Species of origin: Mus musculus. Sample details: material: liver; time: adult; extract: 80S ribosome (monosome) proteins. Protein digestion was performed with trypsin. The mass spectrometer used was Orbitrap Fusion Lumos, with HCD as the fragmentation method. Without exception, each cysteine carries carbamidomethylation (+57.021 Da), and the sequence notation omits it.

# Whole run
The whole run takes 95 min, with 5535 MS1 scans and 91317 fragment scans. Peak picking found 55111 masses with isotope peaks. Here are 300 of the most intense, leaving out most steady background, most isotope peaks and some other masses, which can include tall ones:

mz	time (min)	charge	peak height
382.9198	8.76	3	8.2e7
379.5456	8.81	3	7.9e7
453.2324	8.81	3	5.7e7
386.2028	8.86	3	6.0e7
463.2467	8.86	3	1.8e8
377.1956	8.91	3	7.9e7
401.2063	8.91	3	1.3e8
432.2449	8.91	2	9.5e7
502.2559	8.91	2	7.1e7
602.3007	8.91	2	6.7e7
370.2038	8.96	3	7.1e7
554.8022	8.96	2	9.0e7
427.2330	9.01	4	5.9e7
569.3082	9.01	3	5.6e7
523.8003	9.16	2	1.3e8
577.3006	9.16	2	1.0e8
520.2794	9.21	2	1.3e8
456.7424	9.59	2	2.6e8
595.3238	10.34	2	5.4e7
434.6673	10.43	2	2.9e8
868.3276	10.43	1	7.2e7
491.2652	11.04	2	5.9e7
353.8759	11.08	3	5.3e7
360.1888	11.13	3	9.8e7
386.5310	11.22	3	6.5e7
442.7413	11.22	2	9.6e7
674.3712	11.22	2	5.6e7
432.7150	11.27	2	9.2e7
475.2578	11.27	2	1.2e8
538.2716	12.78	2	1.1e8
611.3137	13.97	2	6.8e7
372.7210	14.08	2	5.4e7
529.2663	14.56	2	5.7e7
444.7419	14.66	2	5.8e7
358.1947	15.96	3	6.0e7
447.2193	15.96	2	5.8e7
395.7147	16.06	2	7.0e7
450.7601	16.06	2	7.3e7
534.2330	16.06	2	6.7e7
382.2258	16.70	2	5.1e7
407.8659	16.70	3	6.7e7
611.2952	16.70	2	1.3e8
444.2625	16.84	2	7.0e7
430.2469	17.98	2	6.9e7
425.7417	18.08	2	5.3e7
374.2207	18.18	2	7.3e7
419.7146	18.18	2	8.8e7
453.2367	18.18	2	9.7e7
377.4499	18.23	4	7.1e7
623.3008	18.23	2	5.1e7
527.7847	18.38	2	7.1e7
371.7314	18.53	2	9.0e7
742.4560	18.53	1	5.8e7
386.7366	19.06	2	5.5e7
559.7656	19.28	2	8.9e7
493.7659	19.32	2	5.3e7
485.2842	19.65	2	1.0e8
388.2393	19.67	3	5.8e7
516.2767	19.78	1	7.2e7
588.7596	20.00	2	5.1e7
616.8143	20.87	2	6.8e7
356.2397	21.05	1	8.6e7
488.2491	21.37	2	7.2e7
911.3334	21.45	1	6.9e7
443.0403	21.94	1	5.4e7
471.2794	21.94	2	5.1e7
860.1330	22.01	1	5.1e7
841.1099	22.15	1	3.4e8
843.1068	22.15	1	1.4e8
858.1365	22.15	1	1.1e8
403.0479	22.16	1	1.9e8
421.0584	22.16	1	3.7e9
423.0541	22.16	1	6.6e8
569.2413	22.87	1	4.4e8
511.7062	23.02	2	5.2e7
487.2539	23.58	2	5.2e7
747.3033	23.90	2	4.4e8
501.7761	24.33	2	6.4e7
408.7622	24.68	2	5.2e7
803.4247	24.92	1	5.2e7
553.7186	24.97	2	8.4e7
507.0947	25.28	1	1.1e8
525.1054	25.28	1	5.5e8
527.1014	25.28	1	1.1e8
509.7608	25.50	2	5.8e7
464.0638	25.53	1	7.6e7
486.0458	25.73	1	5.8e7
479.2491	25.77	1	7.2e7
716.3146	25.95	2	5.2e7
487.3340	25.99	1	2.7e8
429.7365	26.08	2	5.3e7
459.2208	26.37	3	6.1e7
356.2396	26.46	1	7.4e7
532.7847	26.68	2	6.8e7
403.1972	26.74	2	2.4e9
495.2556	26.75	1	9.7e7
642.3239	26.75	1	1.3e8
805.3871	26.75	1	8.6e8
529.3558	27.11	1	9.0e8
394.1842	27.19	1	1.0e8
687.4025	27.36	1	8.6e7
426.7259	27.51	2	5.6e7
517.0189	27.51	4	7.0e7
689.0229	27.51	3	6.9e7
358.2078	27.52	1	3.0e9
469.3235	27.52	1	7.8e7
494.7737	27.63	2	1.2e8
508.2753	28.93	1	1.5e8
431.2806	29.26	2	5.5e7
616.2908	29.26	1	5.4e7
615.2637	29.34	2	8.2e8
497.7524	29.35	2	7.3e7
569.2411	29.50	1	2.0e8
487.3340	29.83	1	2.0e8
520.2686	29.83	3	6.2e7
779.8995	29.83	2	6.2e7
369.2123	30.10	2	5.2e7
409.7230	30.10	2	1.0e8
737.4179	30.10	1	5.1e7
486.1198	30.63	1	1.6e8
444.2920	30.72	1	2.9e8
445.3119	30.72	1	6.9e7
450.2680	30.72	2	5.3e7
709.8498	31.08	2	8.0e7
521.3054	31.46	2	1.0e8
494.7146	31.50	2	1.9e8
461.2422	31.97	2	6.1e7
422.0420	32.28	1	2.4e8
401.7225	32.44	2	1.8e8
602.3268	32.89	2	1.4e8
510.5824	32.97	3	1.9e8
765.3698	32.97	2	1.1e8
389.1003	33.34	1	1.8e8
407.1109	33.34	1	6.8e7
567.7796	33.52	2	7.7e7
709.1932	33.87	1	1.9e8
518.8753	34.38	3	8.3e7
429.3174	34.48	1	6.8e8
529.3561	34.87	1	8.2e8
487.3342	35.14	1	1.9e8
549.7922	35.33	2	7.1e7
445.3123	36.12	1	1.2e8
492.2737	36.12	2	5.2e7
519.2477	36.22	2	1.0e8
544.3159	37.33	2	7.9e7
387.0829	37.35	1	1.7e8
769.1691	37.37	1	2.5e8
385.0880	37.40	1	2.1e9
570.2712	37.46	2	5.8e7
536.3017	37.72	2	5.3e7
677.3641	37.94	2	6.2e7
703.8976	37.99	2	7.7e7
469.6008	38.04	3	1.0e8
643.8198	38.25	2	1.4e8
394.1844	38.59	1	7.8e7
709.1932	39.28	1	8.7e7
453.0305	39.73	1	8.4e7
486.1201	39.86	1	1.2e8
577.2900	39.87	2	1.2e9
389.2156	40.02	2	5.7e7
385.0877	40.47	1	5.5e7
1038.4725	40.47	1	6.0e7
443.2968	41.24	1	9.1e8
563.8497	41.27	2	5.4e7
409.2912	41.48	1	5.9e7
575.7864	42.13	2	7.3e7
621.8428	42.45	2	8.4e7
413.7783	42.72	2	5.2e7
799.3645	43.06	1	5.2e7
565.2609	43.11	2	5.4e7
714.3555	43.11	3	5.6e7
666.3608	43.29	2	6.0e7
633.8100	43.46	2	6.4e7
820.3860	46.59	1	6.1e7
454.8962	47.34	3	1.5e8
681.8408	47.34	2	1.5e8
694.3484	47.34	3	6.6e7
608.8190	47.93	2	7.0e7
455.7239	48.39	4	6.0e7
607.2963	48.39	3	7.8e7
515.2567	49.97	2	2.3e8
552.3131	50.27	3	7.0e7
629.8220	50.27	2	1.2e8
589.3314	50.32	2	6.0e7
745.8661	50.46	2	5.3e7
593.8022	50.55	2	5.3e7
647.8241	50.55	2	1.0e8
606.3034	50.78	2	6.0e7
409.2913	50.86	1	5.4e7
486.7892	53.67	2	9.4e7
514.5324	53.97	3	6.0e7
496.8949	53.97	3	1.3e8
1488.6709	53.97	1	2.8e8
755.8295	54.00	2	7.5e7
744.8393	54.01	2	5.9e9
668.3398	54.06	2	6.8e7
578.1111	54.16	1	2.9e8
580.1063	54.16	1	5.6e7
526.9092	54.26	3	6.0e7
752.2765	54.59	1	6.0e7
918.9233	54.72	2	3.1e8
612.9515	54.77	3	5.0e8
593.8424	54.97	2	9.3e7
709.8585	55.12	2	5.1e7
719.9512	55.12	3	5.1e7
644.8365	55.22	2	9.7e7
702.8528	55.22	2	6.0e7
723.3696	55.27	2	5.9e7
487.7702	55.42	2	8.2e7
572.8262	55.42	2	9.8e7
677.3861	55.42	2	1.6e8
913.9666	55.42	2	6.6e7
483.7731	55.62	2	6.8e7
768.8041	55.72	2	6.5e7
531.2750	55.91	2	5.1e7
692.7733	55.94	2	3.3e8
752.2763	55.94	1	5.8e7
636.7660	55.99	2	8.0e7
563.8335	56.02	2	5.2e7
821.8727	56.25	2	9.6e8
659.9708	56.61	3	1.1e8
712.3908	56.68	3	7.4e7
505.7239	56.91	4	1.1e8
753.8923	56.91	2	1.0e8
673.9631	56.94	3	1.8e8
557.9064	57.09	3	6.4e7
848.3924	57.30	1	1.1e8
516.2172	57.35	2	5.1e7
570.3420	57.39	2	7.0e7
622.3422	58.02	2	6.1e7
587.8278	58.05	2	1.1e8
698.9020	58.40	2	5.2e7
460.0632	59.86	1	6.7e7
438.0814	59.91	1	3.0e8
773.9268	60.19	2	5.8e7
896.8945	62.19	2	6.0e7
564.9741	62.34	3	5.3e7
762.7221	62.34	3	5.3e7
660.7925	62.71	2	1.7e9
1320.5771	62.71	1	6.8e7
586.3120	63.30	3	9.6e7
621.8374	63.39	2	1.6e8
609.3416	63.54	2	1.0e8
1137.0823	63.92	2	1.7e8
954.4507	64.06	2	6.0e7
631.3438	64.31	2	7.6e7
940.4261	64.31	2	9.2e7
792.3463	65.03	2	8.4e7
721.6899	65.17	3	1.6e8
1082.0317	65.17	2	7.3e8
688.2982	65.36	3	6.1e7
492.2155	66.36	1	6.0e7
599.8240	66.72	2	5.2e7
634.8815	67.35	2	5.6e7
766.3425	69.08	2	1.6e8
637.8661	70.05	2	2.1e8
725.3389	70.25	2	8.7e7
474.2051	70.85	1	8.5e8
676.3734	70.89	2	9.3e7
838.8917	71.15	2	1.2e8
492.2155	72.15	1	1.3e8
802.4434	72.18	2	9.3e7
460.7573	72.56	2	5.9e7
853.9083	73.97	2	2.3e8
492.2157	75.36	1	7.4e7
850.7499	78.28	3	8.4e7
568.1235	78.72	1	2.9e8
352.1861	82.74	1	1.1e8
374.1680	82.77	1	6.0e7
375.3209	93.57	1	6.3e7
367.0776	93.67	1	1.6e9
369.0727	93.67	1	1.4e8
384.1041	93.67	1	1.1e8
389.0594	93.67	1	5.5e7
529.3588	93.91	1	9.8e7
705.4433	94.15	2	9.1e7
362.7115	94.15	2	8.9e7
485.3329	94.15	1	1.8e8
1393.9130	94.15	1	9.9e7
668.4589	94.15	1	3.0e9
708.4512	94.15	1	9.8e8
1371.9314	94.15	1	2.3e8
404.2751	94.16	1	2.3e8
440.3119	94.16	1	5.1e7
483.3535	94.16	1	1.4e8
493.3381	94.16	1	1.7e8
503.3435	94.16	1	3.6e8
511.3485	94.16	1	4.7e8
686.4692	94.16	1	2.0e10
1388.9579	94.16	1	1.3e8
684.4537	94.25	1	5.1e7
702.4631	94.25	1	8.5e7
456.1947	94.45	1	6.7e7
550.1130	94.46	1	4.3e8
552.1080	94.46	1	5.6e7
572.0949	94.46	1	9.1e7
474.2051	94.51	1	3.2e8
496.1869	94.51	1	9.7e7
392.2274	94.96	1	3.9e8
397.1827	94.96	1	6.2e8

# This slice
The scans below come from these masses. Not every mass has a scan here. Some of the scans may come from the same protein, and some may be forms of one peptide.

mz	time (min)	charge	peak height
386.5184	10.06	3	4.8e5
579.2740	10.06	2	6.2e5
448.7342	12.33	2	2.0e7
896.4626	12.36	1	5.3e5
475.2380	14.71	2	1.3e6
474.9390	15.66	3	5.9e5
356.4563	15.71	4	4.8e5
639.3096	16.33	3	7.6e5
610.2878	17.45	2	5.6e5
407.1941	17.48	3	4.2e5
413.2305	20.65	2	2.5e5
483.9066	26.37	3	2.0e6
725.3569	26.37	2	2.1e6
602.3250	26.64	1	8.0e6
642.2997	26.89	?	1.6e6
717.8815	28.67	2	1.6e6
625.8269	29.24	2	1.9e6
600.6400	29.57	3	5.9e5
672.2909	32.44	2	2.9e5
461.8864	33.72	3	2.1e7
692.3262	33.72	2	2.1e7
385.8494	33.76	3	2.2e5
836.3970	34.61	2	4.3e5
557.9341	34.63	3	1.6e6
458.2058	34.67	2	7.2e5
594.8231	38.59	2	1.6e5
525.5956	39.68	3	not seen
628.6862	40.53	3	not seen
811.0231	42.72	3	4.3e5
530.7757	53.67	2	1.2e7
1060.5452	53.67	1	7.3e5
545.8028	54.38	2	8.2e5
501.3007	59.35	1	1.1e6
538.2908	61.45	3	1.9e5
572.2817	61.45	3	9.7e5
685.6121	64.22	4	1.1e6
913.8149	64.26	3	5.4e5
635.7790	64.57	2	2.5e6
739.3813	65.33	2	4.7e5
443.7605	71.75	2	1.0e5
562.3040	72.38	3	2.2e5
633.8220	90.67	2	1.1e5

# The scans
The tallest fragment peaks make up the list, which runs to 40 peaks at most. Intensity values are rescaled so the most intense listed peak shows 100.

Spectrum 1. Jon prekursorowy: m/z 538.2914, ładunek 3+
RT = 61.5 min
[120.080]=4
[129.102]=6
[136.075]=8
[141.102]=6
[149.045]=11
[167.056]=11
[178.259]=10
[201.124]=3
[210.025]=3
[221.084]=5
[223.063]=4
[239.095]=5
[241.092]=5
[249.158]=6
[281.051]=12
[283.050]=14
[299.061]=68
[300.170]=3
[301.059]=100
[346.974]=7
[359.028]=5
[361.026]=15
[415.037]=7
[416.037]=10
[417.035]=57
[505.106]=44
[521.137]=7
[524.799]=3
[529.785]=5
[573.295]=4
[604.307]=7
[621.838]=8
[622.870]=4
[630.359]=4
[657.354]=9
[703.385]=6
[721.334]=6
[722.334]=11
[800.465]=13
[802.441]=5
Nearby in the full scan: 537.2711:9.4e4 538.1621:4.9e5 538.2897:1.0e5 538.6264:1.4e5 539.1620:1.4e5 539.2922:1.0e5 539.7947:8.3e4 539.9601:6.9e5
Suggested sequence: LWAPTELVVN[Deamidated]GERK [tentative]
Protein: Trans-1,2-dihydrobenzene-1,2-diol dehydrogenase (Dhdh, Q9DBB8), if the peptide is right
Annotation:
129.102	y1-H2O+
300.170	b2+
604.307	y5+
621.838	y11++
657.354	y12++
802.441	y7+

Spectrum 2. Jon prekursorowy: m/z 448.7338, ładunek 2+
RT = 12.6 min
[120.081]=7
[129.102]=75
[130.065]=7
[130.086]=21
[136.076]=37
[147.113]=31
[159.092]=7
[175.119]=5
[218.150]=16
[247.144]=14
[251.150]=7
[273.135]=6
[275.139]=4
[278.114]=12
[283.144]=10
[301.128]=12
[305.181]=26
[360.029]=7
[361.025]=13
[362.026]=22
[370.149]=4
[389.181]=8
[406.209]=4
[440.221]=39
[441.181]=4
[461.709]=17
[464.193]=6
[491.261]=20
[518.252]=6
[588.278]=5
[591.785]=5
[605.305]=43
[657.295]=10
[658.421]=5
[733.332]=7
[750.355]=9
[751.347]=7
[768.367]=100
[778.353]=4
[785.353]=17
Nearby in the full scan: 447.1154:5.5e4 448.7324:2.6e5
Suggested sequence: KYNWSAK [confident]
Protein: Large ribosomal subunit protein eL37 (Rpl37, Q9D823)
Annotation:
129.102	y1-H2O+
130.086	y1-NH3+
136.076	immonium Y
147.113	y1+
159.092	immonium W
218.150	y2+
273.135	internal-NW-CO
275.139	b2-NH3+
278.114	internal-YN
301.128	internal-NW
305.181	y3+
389.181	b3-NH3+
406.209	b3+
440.221	parent-NH3++
464.193	internal-YNW
491.261	y4+
588.278	y5-NH3+
605.305	y5+
733.332	b6-NH3+
750.355	b6+
751.347	y6-NH3+
768.367	y6+

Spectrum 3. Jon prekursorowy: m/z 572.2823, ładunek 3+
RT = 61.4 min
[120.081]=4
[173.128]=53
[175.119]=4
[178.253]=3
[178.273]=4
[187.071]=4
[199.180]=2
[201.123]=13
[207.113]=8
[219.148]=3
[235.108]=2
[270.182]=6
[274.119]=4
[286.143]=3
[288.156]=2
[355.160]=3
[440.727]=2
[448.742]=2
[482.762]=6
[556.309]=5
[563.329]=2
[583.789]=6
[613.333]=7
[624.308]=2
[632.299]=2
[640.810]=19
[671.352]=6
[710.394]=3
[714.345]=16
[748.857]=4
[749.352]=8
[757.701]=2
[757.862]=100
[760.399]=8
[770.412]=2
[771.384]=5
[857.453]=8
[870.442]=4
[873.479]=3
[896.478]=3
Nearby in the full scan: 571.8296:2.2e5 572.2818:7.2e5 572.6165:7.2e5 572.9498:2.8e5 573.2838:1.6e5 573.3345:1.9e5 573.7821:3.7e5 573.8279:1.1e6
Suggested sequence: SLSFNSDRMNFLQR [confident]
Protein: UDP-glucuronosyltransferase 1A1 (Ugt1a1, Q63886)
Annotation:
120.081	immonium F
173.128	a2+
175.119	y1+
201.123	b2+
207.113	internal-SF-CO
235.108	internal-SF
288.156	b3+
482.762	y7++
563.329	y4+
583.789	y9++
632.299	y10-NH3++
640.810	y10++
714.345	y11++
748.857	y12-H2O++
749.352	y12-NH3++
757.862	y12++
Looks chimeric with: GVLLFGPPGTGK [z=2] - b3+ 270.182, y6+ 556.309, y7+ 613.333, y8+ 760.399, y9+ 873.479

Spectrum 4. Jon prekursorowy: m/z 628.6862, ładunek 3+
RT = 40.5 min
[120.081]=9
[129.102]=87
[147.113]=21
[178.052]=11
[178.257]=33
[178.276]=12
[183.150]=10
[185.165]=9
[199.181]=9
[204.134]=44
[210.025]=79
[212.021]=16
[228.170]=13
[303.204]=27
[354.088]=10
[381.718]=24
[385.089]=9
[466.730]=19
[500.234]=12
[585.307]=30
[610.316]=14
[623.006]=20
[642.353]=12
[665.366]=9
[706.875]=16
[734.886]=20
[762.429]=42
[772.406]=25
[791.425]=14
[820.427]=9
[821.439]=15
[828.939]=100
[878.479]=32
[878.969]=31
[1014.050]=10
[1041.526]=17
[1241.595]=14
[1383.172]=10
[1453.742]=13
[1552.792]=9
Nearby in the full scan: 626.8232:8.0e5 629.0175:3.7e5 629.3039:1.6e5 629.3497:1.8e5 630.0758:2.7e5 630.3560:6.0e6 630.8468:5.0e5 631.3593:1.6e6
Suggested sequence: KVLMEGVRPSNADALVGK [fairly confident]
Protein: Complement C3 (C3, P01027)
Annotation:
129.102	y1-H2O+
147.113	y1+
204.134	y2+
228.170	b2+
303.204	y3+
623.006	parent-NH3+++
642.353	y13++
706.875	y14++
734.886	b14++
772.406	y15++
791.425	b15++
820.427	y16-NH3++
828.939	y16++
878.479	y17++

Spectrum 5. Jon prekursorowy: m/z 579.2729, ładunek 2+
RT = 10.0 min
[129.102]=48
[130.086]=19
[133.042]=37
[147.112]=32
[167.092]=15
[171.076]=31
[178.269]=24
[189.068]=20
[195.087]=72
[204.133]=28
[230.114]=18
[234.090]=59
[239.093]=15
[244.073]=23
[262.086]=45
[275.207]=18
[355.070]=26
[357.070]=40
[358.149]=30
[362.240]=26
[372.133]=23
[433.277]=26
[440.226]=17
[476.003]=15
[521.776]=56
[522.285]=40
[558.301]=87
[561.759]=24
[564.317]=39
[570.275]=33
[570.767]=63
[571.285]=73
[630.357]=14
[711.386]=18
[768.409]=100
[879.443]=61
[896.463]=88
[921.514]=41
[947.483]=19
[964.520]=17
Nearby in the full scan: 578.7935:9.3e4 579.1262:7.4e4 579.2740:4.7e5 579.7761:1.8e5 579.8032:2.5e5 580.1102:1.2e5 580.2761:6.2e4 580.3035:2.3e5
Suggested sequence: CTQGFMASKK [confident]
Protein: Vitronectin (Vtn, P29788)
Annotation:
129.102	y1-H2O+
130.086	y1-NH3+
133.042	a1+
147.112	y1+
230.114	internal-TQ
234.090	a2+
244.073	b2-H2O+
262.086	b2+
275.207	y2+
362.240	y3+
372.133	b3-H2O+
433.277	y4+
440.226	y8-NH3++
564.317	y5+
570.275	parent-H2O++
570.767	parent-NH3++
711.386	y6+
768.409	y7+
879.443	y8-NH3+
896.463	y8+

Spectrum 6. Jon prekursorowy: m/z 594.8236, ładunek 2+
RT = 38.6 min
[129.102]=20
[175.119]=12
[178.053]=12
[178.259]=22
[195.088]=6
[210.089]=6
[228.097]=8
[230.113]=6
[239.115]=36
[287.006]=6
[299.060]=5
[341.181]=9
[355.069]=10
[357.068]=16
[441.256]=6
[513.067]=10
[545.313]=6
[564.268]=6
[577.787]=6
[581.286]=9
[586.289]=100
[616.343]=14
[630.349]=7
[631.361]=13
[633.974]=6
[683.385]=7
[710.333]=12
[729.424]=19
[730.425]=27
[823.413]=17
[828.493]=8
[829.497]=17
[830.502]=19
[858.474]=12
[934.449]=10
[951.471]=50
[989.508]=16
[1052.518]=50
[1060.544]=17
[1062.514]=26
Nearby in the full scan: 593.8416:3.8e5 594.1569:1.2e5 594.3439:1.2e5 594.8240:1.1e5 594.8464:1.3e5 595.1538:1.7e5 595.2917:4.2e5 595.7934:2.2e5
Suggested sequence: KAMEIAEALGR [fairly confident]
Protein: UDP-glucuronosyltransferase 1A1 (Ugt1a1, Q63886) (or a close relative)
Annotation:
175.119	y1+
545.313	y5+
616.343	y6+
729.424	y7+
858.474	y8+
989.508	y9+
1060.544	y10+
Looks chimeric with: HTQLEQMFR [z=2] - b2+ 239.115, y4+ 581.286, y5+ 710.333, y6+ 823.413, y7+ 951.471, y8+ 1052.518

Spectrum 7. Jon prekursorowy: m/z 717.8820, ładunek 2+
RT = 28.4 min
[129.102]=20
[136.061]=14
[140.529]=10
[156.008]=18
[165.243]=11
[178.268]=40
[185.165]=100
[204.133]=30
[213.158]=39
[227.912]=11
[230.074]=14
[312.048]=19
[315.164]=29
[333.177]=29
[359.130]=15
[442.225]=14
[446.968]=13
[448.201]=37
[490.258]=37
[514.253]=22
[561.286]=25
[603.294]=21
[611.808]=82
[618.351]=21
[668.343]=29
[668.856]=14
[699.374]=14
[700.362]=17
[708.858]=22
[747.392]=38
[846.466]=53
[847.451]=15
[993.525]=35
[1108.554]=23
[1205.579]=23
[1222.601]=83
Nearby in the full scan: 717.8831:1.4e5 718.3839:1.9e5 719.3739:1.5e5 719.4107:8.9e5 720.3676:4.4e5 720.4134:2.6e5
Suggested sequence: VINDFVEKGTQGK [confident]
Protein: Alpha-1-antitrypsin 1-5 (Serpina1e, Q00898) (or a close relative)
Annotation:
129.102	y1-H2O+
185.165	a2+
204.133	y2+
213.158	b2+
230.074	internal-ND
315.164	y3-NH3+
442.225	b4+
490.258	y5+
603.294	y11-NH3++
611.808	y11++
618.351	y6+
668.343	y12++
747.392	y7+
846.466	y8+
993.525	y9+
1108.554	y10+
1205.579	y11-NH3+
1222.601	y11+

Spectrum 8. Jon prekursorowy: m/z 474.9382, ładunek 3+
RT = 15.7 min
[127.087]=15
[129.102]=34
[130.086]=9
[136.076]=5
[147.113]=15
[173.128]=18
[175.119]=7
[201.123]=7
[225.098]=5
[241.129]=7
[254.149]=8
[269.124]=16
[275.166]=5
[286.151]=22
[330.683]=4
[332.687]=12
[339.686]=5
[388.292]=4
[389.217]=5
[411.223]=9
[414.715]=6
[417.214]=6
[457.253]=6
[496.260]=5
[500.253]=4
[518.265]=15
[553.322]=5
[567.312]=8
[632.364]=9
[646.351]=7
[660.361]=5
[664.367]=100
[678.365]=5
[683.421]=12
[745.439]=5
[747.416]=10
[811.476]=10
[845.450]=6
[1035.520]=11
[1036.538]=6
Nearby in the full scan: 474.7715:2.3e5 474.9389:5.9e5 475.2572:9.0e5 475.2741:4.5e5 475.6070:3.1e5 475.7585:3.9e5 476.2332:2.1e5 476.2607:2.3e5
Suggested sequence: SHRPVTLEDLKK [fairly confident]
Protein: Cytochrome P450 4V2 (Cyp4v2, Q9DBW0)
Annotation:
129.102	y1-H2O+
130.086	y1-NH3+
147.113	y1+
225.098	b2+
330.683	b6-H2O++
339.686	b6++
388.292	y3+
518.265	b9++
632.364	y5+
660.361	b6-H2O+
678.365	b6+
745.439	y6+
1035.520	b9+

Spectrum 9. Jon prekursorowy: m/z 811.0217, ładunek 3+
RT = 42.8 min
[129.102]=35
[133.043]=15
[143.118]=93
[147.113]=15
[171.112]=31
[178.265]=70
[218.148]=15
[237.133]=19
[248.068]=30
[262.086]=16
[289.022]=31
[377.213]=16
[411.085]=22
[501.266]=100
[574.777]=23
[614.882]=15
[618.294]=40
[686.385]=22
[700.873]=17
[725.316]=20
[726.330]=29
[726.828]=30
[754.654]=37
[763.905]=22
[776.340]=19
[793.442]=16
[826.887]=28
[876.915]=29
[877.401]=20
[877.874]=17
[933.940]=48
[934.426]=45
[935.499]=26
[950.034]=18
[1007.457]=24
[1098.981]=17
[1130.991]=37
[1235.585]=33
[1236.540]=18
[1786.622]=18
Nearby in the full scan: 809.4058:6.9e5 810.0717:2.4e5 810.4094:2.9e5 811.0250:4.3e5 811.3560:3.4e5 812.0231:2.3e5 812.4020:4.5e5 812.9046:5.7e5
Suggested sequence: GISCM[Oxidation]NTTVSESPFKCDPDAAK [confident]
Protein: Inorganic pyrophosphatase (Ppa1, Q9D819)
Annotation:
129.102	y1-H2O+
133.043	immonium C(cam)
143.118	a2+
147.113	y1+
171.112	b2+
218.148	y2+
262.086	internal-M[Oxidation]N
501.266	y5+
574.777	y10++
618.294	y11++
725.316	y19+++
726.330	y13++
726.828	y13++ isotope
776.340	y7+
876.915	y16++
933.940	y17++
1007.457	y18++
1098.981	y20-CH4SO++
1130.991	y20++
1235.585	y11+

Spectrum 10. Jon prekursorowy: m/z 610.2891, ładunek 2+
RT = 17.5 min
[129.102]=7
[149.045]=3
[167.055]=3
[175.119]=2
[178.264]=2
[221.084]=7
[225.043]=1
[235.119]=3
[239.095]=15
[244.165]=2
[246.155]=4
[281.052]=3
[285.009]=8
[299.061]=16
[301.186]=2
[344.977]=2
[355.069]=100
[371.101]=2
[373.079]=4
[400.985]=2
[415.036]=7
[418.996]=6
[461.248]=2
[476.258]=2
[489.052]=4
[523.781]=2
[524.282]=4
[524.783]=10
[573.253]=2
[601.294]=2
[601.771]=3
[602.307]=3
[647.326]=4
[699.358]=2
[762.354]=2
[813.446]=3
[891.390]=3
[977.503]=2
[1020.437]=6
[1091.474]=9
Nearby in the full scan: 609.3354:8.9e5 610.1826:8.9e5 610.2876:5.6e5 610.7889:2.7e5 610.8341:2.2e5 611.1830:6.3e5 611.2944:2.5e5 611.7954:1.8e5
Suggested sequence: KAEEDWTGAGR [fairly confident]
Protein: Cytochrome P450 4V2 (Cyp4v2, Q9DBW0)
Annotation:
175.119	y1+
301.186	a3+
461.248	y5+
573.253	b5+
601.771	parent-NH3++
647.326	y6+
762.354	y7+
891.390	y8+
1020.437	y9+
1091.474	y10+

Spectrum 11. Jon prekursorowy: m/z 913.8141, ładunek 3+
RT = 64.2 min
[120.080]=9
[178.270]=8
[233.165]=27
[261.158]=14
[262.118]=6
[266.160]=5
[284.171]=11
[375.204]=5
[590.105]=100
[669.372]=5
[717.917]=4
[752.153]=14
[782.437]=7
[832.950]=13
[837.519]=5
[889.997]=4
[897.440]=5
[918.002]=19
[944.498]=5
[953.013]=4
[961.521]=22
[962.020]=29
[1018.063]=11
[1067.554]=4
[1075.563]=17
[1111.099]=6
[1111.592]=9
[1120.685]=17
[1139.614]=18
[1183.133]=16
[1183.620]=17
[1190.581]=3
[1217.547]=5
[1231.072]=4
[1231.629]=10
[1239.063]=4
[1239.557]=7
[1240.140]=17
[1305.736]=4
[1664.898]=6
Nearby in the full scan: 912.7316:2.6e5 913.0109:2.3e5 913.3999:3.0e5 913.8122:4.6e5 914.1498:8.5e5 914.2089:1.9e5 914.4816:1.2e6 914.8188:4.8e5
Suggested sequence: IFNSGADLSGITEENAPLKLSQAVHK [confident]
Protein: Alpha-1-antitrypsin 1-5 (Serpina1e, Q00898)
Annotation:
120.080	immonium F
233.165	a2+
261.158	b2+
262.118	internal-FN
266.160	y2-H2O+
284.171	y2+
375.204	b3+
669.372	y6+
717.917	y13++
782.437	y7+
832.950	y15++
918.002	y17++
953.013	y18-NH3++
961.521	y18++
962.020	y18++ isotope
1018.063	y19++
1075.563	b11+
1111.099	y21++
1111.592	y21++ isotope
1120.685	y10+
1139.614	y22++
1183.133	y23++
1231.629	y24-NH3++
1240.140	y24++
1664.898	y15+

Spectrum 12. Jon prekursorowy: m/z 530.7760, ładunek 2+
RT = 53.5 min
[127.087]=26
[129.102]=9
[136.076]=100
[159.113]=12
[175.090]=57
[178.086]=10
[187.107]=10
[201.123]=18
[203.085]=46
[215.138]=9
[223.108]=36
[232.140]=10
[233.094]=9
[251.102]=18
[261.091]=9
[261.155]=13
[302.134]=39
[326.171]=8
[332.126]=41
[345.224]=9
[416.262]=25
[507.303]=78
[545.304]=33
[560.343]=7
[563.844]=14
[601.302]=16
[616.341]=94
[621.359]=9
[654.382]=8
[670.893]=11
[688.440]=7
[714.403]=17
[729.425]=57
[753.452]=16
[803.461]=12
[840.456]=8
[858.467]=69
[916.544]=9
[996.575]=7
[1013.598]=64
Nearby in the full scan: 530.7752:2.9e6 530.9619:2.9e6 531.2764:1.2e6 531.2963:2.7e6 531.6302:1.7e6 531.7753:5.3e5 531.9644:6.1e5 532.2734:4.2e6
Relative to scan 6, this peptide measures about 128.10 Da lighter. The peaks in common include scan 6's y5+, y6+, y7+ and y8+.
Suggested sequence: AMEIAEALGR [confident]
Protein: UDP-glucuronosyltransferase 1A1 (Ugt1a1, Q63886) (or a close relative)
Annotation:
175.090	a2+
203.085	b2+
232.140	y2+
233.094	internal-ME-CO
261.091	internal-ME
332.126	b3+
345.224	y3+
416.262	y4+
545.304	y5+
616.341	y6+
729.425	y7+
840.456	y8-H2O+
858.467	y8+
Looks chimeric with: YSVDIPLDKTVVNK [z=3] - b2+ 251.102, y2+ 261.155, y5+ 560.343, y6+ 688.440, y7+ 803.461, y8+ 916.544, y9+ 1013.598

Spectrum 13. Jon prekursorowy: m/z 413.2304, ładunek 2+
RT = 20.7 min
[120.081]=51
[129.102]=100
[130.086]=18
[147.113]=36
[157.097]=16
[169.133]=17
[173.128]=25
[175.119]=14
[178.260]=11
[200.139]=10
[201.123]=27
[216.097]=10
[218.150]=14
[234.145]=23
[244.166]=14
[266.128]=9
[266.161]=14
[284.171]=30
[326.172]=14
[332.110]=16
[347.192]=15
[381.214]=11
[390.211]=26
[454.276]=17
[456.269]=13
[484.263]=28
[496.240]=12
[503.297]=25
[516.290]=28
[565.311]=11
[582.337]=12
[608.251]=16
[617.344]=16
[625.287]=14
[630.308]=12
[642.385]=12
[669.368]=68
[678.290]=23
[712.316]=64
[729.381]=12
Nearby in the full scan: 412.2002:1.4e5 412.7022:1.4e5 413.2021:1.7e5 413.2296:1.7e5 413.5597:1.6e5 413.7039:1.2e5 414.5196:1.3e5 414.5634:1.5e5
Suggested sequence: [Carbamyl]-LSQAVHK [fairly confident]
Protein: Alpha-1-antitrypsin 1-5 (Serpina1e, Q00898) (or a close relative)
Annotation:
129.102	a1+
130.086	y1-NH3+
147.113	y1+
157.097	b1+
266.161	y2-H2O+
284.171	y2+
454.276	y4+
565.311	y5-NH3+
582.337	y5+
669.368	y6+

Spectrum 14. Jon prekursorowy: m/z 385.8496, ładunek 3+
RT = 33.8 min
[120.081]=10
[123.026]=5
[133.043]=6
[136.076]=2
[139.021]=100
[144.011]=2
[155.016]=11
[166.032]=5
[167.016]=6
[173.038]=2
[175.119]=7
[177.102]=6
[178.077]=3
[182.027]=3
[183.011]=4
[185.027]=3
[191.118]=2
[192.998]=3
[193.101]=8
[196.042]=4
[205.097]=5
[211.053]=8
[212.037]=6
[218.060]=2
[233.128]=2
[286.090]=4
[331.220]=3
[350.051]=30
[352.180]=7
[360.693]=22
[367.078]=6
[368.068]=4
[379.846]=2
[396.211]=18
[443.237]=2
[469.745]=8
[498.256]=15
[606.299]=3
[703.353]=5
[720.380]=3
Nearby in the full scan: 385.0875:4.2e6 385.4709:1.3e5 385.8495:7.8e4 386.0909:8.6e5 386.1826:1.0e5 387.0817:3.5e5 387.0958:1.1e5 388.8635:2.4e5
Suggested sequence: CGFAPYERR [confident]
Protein: Large ribosomal subunit protein eL36 (Rpl36, P47964)
Annotation:
120.081	immonium F
133.043	a1+
136.076	immonium Y
175.119	y1+
218.060	b2+
331.220	y2+
352.180	y5-NH3++
360.693	y5++
379.846	parent-H2O+++
396.211	y6++
443.237	y3-NH3+
469.745	y7++
498.256	y8++
606.299	y4-NH3+
703.353	y5-NH3+
720.380	y5+

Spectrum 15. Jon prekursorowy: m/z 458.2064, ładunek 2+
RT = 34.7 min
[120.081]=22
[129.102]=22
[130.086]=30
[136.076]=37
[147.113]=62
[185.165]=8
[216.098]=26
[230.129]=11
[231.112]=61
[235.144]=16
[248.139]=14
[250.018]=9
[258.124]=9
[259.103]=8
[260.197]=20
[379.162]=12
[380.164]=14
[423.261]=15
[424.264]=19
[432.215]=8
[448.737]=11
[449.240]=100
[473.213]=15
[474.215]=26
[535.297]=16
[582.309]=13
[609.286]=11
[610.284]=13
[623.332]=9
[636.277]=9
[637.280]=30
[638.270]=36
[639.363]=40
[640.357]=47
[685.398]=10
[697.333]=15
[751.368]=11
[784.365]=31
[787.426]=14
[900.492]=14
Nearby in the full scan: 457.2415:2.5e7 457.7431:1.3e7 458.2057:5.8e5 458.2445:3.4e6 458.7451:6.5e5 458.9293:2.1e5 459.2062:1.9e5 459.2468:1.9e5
Suggested sequence: MSDMIYR [fairly confident]
Protein: Cytochrome P450 4V2 (Cyp4v2, Q9DBW0)
Annotation:
136.076	immonium Y
582.309	y4+
697.333	y5+
784.365	y6+

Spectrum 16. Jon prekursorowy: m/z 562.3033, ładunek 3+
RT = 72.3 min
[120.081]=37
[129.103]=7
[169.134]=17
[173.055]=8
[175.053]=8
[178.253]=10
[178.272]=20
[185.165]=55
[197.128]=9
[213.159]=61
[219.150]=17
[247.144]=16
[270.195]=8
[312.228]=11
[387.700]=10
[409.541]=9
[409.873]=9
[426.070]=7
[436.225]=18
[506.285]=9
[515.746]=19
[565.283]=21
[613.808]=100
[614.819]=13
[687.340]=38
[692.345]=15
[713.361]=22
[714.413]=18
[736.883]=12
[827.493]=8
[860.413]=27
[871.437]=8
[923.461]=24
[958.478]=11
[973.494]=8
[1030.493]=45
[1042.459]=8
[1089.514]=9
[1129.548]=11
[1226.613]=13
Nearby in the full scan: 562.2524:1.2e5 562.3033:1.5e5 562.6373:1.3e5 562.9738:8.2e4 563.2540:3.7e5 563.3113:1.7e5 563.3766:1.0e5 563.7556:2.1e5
Suggested sequence: VLVFPVGGSHWLSMR [confident]
Protein: a variant or close relative of UDP-glucuronosyltransferase 1A1 (Ugt1a1, Q63886)
Annotation:
120.081	immonium F
169.134	internal-PV-CO
185.165	a2+
197.128	internal-PV
213.159	b2+
219.150	internal-VF-CO
247.144	internal-VF
312.228	b3+
506.285	y4+
515.746	y9++
565.283	y10++
613.808	y11++
687.340	y12++
692.345	y5+
736.883	y13++
1030.493	y9+
1129.548	y10+
1226.613	y11+

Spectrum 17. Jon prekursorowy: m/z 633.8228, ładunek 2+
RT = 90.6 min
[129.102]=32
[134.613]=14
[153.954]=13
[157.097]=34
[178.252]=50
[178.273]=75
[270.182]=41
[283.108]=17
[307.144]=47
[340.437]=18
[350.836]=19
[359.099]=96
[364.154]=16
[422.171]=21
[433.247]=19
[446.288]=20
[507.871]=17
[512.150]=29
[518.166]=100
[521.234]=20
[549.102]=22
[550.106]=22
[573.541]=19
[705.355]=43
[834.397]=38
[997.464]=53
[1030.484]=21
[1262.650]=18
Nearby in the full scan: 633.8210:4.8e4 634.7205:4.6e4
Suggested sequence: [Carbamyl]-LLYEALVDCK [fairly confident]
Protein: Eukaryotic translation initiation factor 3 subunit M (Eif3m, Q99JX4)
Annotation:
129.102	a1+
157.097	b1+
270.182	b2+
307.144	y2+
422.171	y3+
433.247	b3+
521.234	y4+
705.355	y6+
834.397	y7+
997.464	y8+

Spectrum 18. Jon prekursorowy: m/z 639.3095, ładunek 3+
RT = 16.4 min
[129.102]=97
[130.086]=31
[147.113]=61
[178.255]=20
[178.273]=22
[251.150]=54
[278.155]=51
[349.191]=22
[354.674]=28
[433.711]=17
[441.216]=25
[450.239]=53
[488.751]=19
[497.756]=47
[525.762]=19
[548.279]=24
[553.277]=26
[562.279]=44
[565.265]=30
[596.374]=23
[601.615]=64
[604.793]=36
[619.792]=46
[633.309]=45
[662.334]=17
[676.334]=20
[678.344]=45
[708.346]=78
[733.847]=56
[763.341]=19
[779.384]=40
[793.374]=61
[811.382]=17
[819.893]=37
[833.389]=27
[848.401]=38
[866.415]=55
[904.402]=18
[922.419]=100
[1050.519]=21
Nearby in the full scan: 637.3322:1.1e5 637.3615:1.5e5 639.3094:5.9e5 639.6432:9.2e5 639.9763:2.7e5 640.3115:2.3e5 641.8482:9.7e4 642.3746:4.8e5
Suggested sequence: LHERGDASKEDIDTAMK [confident]
Protein: Hydroxyacyl-coenzyme A dehydrogenase, mitochondrial (Hadh, Q61425)
Annotation:
129.102	y1-H2O+
130.086	y1-NH3+
147.113	y1+
251.150	b2+
278.155	y2+
349.191	y3+
354.674	b6++
433.711	b8++
450.239	y4+
488.751	b9-H2O++
497.756	b9++
525.762	y9++
553.277	b10-H2O++
562.279	b10++
565.265	y5+
601.615	y16+++
604.793	y11++
619.792	b11++
633.309	parent-H2O+++
676.334	b12++
678.344	y6+
708.346	b6+
733.847	b13++
779.384	b7+
793.374	y7+
811.382	b15-NH3++
819.893	b15++
833.389	y15++
848.401	b8-H2O+
866.415	b8+
904.402	y8-H2O+
922.419	y8+
1050.519	y9+

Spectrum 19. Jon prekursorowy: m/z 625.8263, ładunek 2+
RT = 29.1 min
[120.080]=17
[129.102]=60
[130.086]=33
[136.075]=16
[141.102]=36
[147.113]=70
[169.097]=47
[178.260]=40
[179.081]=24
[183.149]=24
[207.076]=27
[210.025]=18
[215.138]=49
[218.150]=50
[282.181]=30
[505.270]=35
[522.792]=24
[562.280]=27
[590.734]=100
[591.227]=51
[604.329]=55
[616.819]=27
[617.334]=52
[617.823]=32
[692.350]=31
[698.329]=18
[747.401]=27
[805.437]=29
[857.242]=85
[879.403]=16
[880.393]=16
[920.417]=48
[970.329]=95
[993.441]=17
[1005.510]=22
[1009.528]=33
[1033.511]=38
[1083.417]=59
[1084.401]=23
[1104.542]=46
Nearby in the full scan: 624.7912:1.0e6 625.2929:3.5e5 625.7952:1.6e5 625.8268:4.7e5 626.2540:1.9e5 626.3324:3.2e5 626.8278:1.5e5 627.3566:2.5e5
Suggested sequence: [Carbamyl]-YTGTRPSNLAK [tentative]
Protein: UDP-glucuronosyltransferase 1A1 (Ugt1a1, Q63886) (or a close relative), if the peptide is right
Annotation:
129.102	y1-H2O+
130.086	y1-NH3+
136.075	immonium Y
147.113	y1+
179.081	a1+
207.076	b1+
218.150	y2+
522.792	y10++
616.819	parent-H2O++
920.417	b8+
1005.510	a9+
1033.511	b9+
1104.542	b10+

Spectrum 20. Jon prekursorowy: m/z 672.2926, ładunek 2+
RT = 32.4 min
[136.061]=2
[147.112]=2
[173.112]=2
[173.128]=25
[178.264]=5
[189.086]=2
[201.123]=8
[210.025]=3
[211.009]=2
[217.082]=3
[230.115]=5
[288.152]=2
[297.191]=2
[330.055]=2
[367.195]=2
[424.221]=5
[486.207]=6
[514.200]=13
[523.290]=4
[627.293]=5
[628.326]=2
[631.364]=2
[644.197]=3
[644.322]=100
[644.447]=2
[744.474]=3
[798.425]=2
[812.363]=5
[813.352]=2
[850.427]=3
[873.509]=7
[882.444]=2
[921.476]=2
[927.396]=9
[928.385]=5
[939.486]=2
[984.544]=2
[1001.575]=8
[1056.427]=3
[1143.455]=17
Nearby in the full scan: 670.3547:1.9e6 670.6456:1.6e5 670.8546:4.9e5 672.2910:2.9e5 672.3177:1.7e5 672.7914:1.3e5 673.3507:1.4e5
Suggested sequence: SLSEDCEVGGYK [confident]
Protein: Cytochrome P450 4V2 (Cyp4v2, Q9DBW0)
Annotation:
147.112	y1+
173.128	a2+
201.123	b2+
288.152	b3+
367.195	y3+
424.221	y4+
523.290	y5+
812.363	y7+
927.396	y8+
1056.427	y9+
1143.455	y10+

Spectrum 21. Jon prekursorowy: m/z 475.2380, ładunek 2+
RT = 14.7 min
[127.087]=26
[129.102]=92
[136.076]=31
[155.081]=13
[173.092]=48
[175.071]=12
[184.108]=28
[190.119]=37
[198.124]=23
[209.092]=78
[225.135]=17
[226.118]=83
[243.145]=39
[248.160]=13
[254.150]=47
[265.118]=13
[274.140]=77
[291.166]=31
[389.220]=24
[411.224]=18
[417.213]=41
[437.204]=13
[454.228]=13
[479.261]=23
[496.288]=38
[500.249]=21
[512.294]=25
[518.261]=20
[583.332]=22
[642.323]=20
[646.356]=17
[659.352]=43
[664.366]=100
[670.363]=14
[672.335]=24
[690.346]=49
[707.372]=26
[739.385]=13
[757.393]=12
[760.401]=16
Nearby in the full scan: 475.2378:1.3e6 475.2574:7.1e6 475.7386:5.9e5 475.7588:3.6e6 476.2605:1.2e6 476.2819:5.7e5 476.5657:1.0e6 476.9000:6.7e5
Suggested sequence: [Carbamyl]-RAAVAASSSS [doubtful]
Protein: Large ribosomal subunit protein eL37 (Rpl37, Q9D823), if the peptide is right
Annotation:
175.071	y2-H2O+
512.294	b5+
583.332	b6+
670.363	b7+
739.385	b8-H2O+
757.393	b8+

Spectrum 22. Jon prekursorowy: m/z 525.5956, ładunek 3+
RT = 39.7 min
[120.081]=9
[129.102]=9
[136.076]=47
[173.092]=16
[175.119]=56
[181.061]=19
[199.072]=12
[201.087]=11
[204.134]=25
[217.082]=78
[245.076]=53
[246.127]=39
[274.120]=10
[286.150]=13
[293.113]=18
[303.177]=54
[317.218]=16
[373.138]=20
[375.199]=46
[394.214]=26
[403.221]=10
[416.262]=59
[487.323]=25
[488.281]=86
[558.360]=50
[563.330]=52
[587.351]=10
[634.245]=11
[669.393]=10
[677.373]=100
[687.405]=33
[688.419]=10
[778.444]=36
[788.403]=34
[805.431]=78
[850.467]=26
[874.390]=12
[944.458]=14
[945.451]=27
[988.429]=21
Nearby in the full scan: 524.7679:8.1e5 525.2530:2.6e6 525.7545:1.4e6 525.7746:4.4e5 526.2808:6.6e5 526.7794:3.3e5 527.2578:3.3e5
Suggested sequence: CLHTFTNNVIAER [confident]
Protein: Cytochrome P450 4V2 (Cyp4v2, Q9DBW0)
Annotation:
120.081	immonium F
175.119	y1+
246.127	a2+
274.120	b2+
286.150	y2-H2O+
375.199	y3+
488.281	y4+
587.351	y5+
874.390	b7+
988.429	b8+
Looks chimeric with: DEQNFLQR [z=2] - b2+ 245.076, y2+ 303.177, b3+ 373.138, y3+ 416.262, y4+ 563.330, b5+ 634.245, y5+ 677.373, y6+ 805.431

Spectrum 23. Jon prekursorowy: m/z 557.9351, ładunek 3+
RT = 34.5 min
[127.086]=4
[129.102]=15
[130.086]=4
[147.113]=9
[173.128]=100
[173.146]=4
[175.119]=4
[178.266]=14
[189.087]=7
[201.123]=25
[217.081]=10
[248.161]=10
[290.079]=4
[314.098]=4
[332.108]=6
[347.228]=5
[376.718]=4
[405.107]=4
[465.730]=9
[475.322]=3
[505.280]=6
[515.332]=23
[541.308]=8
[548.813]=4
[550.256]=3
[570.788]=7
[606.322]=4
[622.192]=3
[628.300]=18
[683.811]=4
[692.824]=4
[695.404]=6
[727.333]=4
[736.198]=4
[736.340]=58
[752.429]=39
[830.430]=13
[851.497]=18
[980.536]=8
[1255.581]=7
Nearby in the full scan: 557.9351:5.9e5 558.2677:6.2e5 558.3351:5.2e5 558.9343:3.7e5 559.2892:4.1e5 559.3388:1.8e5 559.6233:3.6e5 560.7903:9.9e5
Against scan 20, the neutral mass is about 328.21 Da heavier. Recurring here: scan 20's b2+ and y1+. Moved by the same mass: scan 20's y3+ to 695.404 (y6+ here), y4+ to 752.429 (y7+ here), y5+ to 851.497 (y8+ here).
Suggested sequence: SLSEDCEVGGYKVTK [confident]
Protein: Cytochrome P450 4V2 (Cyp4v2, Q9DBW0)
Annotation:
129.102	y1-H2O+
130.086	y1-NH3+
147.113	y1+
173.128	a2+
189.087	internal-SE-CO
201.123	b2+
217.081	internal-SE
248.161	y2+
290.079	internal-CE
314.098	internal-SED-H2O
332.108	internal-SED
347.228	y3+
376.718	y7++
405.107	internal-EDC
475.322	y4+
570.788	y10++
628.300	y11++
683.811	y12-H2O++
692.824	y12++
695.404	y6+
727.333	y13-H2O++
736.340	y13++
752.429	y7+
851.497	y8+
980.536	y9+

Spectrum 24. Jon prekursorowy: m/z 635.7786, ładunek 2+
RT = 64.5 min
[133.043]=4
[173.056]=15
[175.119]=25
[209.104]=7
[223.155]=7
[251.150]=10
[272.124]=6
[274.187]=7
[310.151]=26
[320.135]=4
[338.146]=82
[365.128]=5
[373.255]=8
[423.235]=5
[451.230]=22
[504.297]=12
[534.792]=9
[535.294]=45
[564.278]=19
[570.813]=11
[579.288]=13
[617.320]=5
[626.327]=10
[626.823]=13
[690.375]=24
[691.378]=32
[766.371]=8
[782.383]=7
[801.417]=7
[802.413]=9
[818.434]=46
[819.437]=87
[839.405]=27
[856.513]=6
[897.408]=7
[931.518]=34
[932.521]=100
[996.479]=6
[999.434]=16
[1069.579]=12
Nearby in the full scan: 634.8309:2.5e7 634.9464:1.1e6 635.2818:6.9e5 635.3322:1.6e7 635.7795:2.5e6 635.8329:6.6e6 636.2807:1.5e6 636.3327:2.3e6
Suggested sequence: [Carbamyl]-EVCGFAPYER [tentative]
Protein: Large ribosomal subunit protein eL36 (Rpl36, P47964), if the peptide is right
Annotation:
133.043	immonium C(cam)
173.056	b1+
175.119	y1+
272.124	b2+
564.278	y4+
782.383	y6+
839.405	y7+
999.434	y8+

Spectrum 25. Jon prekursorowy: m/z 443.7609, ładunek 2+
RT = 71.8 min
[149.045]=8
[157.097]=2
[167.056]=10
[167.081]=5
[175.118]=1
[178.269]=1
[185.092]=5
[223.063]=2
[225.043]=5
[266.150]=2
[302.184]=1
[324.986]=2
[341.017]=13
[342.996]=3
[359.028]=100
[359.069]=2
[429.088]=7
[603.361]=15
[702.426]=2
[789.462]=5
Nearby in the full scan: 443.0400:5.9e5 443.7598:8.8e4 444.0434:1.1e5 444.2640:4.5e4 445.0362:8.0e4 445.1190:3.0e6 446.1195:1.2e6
Suggested sequence: PSVPLFAR [confident]
Protein: Cytochrome P450 4V2 (Cyp4v2, Q9DBW0)
Annotation:
157.097	a2+
167.081	b2-H2O+
175.118	y1+
185.092	b2+
266.150	b3-H2O+
302.184	y5++
603.361	y5+
702.426	y6+
789.462	y7+

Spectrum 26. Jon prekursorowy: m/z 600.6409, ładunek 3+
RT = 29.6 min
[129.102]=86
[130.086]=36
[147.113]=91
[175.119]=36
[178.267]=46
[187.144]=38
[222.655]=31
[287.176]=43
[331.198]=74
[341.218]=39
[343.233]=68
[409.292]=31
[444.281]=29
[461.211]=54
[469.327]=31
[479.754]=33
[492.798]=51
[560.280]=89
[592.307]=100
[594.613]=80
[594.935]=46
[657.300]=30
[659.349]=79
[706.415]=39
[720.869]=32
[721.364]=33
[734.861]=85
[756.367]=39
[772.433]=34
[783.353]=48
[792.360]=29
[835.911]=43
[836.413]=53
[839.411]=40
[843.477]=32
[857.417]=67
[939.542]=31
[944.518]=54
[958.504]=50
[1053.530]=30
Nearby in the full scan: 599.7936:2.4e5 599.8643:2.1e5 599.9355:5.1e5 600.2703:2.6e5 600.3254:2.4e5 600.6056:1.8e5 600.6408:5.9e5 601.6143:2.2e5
Suggested sequence: KAEEDWTGAGRGPIPSK isolated at M+1 [fairly confident]
Protein: Cytochrome P450 4V2 (Cyp4v2, Q9DBW0)
Annotation:
129.102	y1-H2O+
130.086	y1-NH3+
147.113	y1+
331.198	y3+
444.281	y4+
734.861	b14++
835.911	y16++
836.413	y16++ isotope
939.542	y10+

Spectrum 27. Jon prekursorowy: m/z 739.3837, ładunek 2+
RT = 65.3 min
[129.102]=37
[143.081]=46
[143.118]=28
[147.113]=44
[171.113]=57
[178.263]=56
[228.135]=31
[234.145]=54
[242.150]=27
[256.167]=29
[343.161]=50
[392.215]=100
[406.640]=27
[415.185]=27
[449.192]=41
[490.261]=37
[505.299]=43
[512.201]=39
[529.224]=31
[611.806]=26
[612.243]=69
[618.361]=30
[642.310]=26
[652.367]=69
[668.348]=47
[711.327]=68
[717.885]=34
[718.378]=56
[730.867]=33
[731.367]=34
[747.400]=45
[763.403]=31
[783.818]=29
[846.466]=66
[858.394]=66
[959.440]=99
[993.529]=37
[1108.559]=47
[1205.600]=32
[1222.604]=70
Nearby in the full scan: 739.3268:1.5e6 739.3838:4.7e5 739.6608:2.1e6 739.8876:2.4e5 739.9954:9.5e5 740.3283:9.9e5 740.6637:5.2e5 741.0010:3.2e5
Relative to scan 7, this peptide measures about 43.00 Da heavier. The peaks in common include that scan's y6+, y7+, y8+, y9+, y10+, y11+, y11++ and y12++. Shifted by that mass: that scan's b2+ to 256.167.
Suggested sequence: [Carbamyl]-VINDFVEKGTQGK [leaning]
Protein: Alpha-1-antitrypsin 1-5 (Serpina1e, Q00898) (or a close relative), if the peptide is right
Annotation:
129.102	y1-H2O+
143.081	b1+
147.113	y1+
256.167	b2+
343.161	internal-IND
490.261	y5+
611.806	y11++
618.361	y6+
668.348	y12++
730.867	parent-NH3++
731.367	b6+
747.400	y7+
846.466	y8+
993.529	y9+
1108.559	y10+
1222.604	y11+

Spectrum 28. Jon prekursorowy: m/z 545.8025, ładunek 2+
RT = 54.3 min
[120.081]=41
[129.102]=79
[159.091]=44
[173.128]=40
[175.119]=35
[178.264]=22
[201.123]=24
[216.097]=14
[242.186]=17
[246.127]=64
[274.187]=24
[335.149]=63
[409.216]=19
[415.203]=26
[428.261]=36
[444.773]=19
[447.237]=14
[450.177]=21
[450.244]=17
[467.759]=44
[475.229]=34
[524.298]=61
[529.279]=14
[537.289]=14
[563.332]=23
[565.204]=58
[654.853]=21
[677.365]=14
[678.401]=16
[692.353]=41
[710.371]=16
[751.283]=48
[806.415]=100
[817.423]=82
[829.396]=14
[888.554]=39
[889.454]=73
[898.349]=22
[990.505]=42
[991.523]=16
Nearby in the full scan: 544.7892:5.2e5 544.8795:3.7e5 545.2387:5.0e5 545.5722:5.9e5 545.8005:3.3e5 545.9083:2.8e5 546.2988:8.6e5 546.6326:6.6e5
Suggested sequence: [Carbamyl]-LKNELFQR [leaning]
Protein: Hydroxyacyl-coenzyme A dehydrogenase, mitochondrial (Hadh, Q61425), if the peptide is right
Annotation:
120.081	immonium F
129.102	a1+
175.119	y1+
450.244	y3+
467.759	y7++
537.289	parent-NH3++
563.332	y4+
806.415	y6+

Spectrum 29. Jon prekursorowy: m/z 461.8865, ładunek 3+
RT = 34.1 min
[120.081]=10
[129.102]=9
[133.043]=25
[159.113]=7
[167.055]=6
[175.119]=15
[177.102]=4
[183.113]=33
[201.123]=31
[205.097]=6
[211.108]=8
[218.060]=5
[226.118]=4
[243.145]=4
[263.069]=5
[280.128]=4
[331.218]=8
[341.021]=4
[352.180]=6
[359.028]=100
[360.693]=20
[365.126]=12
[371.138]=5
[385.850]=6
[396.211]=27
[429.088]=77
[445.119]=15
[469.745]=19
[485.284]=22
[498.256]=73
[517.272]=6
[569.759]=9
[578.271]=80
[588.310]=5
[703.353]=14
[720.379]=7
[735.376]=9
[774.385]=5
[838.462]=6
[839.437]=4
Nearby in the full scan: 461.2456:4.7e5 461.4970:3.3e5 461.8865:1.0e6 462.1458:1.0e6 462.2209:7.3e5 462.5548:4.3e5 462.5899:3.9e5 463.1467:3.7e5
Against scan 14, the neutral mass is about 228.11 Da heavier. Recurring here: that scan's y1+, y2+, y5+, y5++, y6++, y7++ and y8++.
Suggested sequence: EVCGFAPYERR [confident]
Protein: Large ribosomal subunit protein eL36 (Rpl36, P47964)
Annotation:
120.081	immonium F
133.043	immonium C(cam)
175.119	y1+
177.102	internal-GF-CO
201.123	a2+
205.097	internal-GF
211.108	b2-H2O+
218.060	internal-CG
331.218	y2+
352.180	y5-NH3++
360.693	y5++
365.126	internal-CGF
371.138	b3-H2O+
385.850	y9+++
396.211	y6++
469.745	y7++
498.256	y8++
569.759	y9-NH3++
578.271	y9++
703.353	y5-NH3+
720.379	y5+
774.385	y6-NH3+

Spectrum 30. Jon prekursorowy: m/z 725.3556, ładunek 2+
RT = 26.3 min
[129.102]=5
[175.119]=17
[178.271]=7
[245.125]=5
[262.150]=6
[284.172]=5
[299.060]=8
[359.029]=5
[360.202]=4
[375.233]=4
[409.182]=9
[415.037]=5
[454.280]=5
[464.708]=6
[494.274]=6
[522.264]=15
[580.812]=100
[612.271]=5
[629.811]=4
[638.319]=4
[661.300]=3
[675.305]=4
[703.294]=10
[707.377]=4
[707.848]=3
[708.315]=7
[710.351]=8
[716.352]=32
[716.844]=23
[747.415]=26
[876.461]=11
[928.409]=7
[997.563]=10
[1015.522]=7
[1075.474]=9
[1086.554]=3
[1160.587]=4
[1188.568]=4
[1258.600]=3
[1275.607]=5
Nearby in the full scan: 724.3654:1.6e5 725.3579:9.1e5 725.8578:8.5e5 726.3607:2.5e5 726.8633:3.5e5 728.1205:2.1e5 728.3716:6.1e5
Suggested sequence: SSDGAREPQFISR [confident]
Protein: Vitronectin (Vtn, P29788)
Annotation:
175.119	y1+
245.125	y2-NH3+
262.150	y2+
375.233	y3+
464.708	b9++
580.812	y10++
629.811	y11-NH3++
638.319	y11++
675.305	a7+
703.294	b7+
716.352	parent-H2O++
716.844	parent-NH3++
747.415	y6+
876.461	y7+
928.409	b9+
1015.522	y8-NH3+
1075.474	b10+
1086.554	y9-NH3+
1188.568	b11+
1258.600	y11-NH3+
1275.607	b12+

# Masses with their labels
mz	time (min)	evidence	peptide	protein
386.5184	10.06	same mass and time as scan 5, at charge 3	CTQGFMASKK	Vtn
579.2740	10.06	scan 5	CTQGFMASKK	Vtn
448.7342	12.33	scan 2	KYNWSAK	Rpl37
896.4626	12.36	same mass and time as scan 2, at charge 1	KYNWSAK	Rpl37
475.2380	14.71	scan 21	[Carbamyl]-RAAVAASSSS (only a guess)	Rpl37, if the peptide is right
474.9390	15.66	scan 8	SHRPVTLEDLKK	Cyp4v2
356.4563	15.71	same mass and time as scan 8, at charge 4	SHRPVTLEDLKK	Cyp4v2
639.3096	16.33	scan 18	LHERGDASKEDIDTAMK	Hadh
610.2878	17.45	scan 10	KAEEDWTGAGR	Cyp4v2
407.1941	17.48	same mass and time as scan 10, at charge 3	KAEEDWTGAGR	Cyp4v2
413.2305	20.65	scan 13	[Carbamyl]-LSQAVHK	Serpina1e (or a close relative)
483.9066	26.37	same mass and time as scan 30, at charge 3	SSDGAREPQFISR	Vtn
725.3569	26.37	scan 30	SSDGAREPQFISR	Vtn
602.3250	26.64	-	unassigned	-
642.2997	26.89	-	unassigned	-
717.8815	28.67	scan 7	VINDFVEKGTQGK	Serpina1e (or a close relative)
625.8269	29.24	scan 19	[Carbamyl]-YTGTRPSNLAK (only a guess)	Ugt1a1 (or a close relative), if the peptide is right
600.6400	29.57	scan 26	KAEEDWTGAGRGPIPSK isolated at M+1	Cyp4v2
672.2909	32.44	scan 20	SLSEDCEVGGYK	Cyp4v2
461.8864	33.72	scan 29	EVCGFAPYERR	Rpl36
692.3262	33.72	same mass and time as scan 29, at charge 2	EVCGFAPYERR	Rpl36
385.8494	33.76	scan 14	CGFAPYERR	Rpl36
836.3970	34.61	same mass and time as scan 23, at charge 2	SLSEDCEVGGYKVTK	Cyp4v2
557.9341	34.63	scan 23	SLSEDCEVGGYKVTK	Cyp4v2
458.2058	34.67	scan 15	MSDMIYR	Cyp4v2
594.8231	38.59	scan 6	KAMEIAEALGR	Ugt1a1 (or a close relative)
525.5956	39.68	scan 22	CLHTFTNNVIAER	Cyp4v2
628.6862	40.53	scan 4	KVLMEGVRPSNADALVGK	C3
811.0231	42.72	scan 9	GISCM[Oxidation]NTTVSESPFKCDPDAAK	Ppa1
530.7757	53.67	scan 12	AMEIAEALGR	Ugt1a1 (or a close relative)
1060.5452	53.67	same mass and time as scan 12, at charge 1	AMEIAEALGR	Ugt1a1 (or a close relative)
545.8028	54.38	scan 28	[Carbamyl]-LKNELFQR (uncertain)	Hadh, if the peptide is right
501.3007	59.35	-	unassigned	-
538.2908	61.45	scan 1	LWAPTELVVN[Deamidated]GERK (uncertain)	Dhdh, if the peptide is right
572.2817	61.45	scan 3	SLSFNSDRMNFLQR	Ugt1a1
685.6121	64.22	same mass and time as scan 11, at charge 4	IFNSGADLSGITEENAPLKLSQAVHK	Serpina1e
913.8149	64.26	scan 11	IFNSGADLSGITEENAPLKLSQAVHK	Serpina1e
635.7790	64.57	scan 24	[Carbamyl]-EVCGFAPYER (only a guess)	Rpl36, if the peptide is right
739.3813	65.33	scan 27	[Carbamyl]-VINDFVEKGTQGK (uncertain)	Serpina1e (or a close relative), if the peptide is right
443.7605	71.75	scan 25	PSVPLFAR	Cyp4v2
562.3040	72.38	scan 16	VLVFPVGGSHWLSMR	a variant or close relative of Ugt1a1
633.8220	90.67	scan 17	[Carbamyl]-LLYEALVDCK	Eif3m

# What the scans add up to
- Scans 3, 6, 12 and 16: 4 peptides of UDP-glucuronosyltransferase 1A1 (Ugt1a1, Q63886) or of its close relatives. Scan 19 may belong here too.
- Scans 5 and 30: 2 peptides of Vitronectin (Vtn, P29788). These scans cover residues 28-37 and 324-336 of its 478 residues.
- Scans 7, 11 and 13: 3 peptides of Alpha-1-antitrypsin 1-5 (Serpina1e, Q00898). These scans cover residues 174-186 and 329-354 of its 413 residues. 2 of the peptides could also come from a close relative. Scan 27 may belong here too.
- Scans 8, 10, 15, 20, 22, 23, 25 and 26: 8 peptides of Cytochrome P450 4V2 (Cyp4v2, Q9DBW0). These scans cover residues 226-232, 260-272, 277-293, 366-377 and 393-415 of its 525 residues.
- Scans 14 and 29: 2 peptides of Large ribosomal subunit protein eL36 (Rpl36, P47964). These scans cover residues 46-56 of its 105 residues. Scan 24 may belong here too.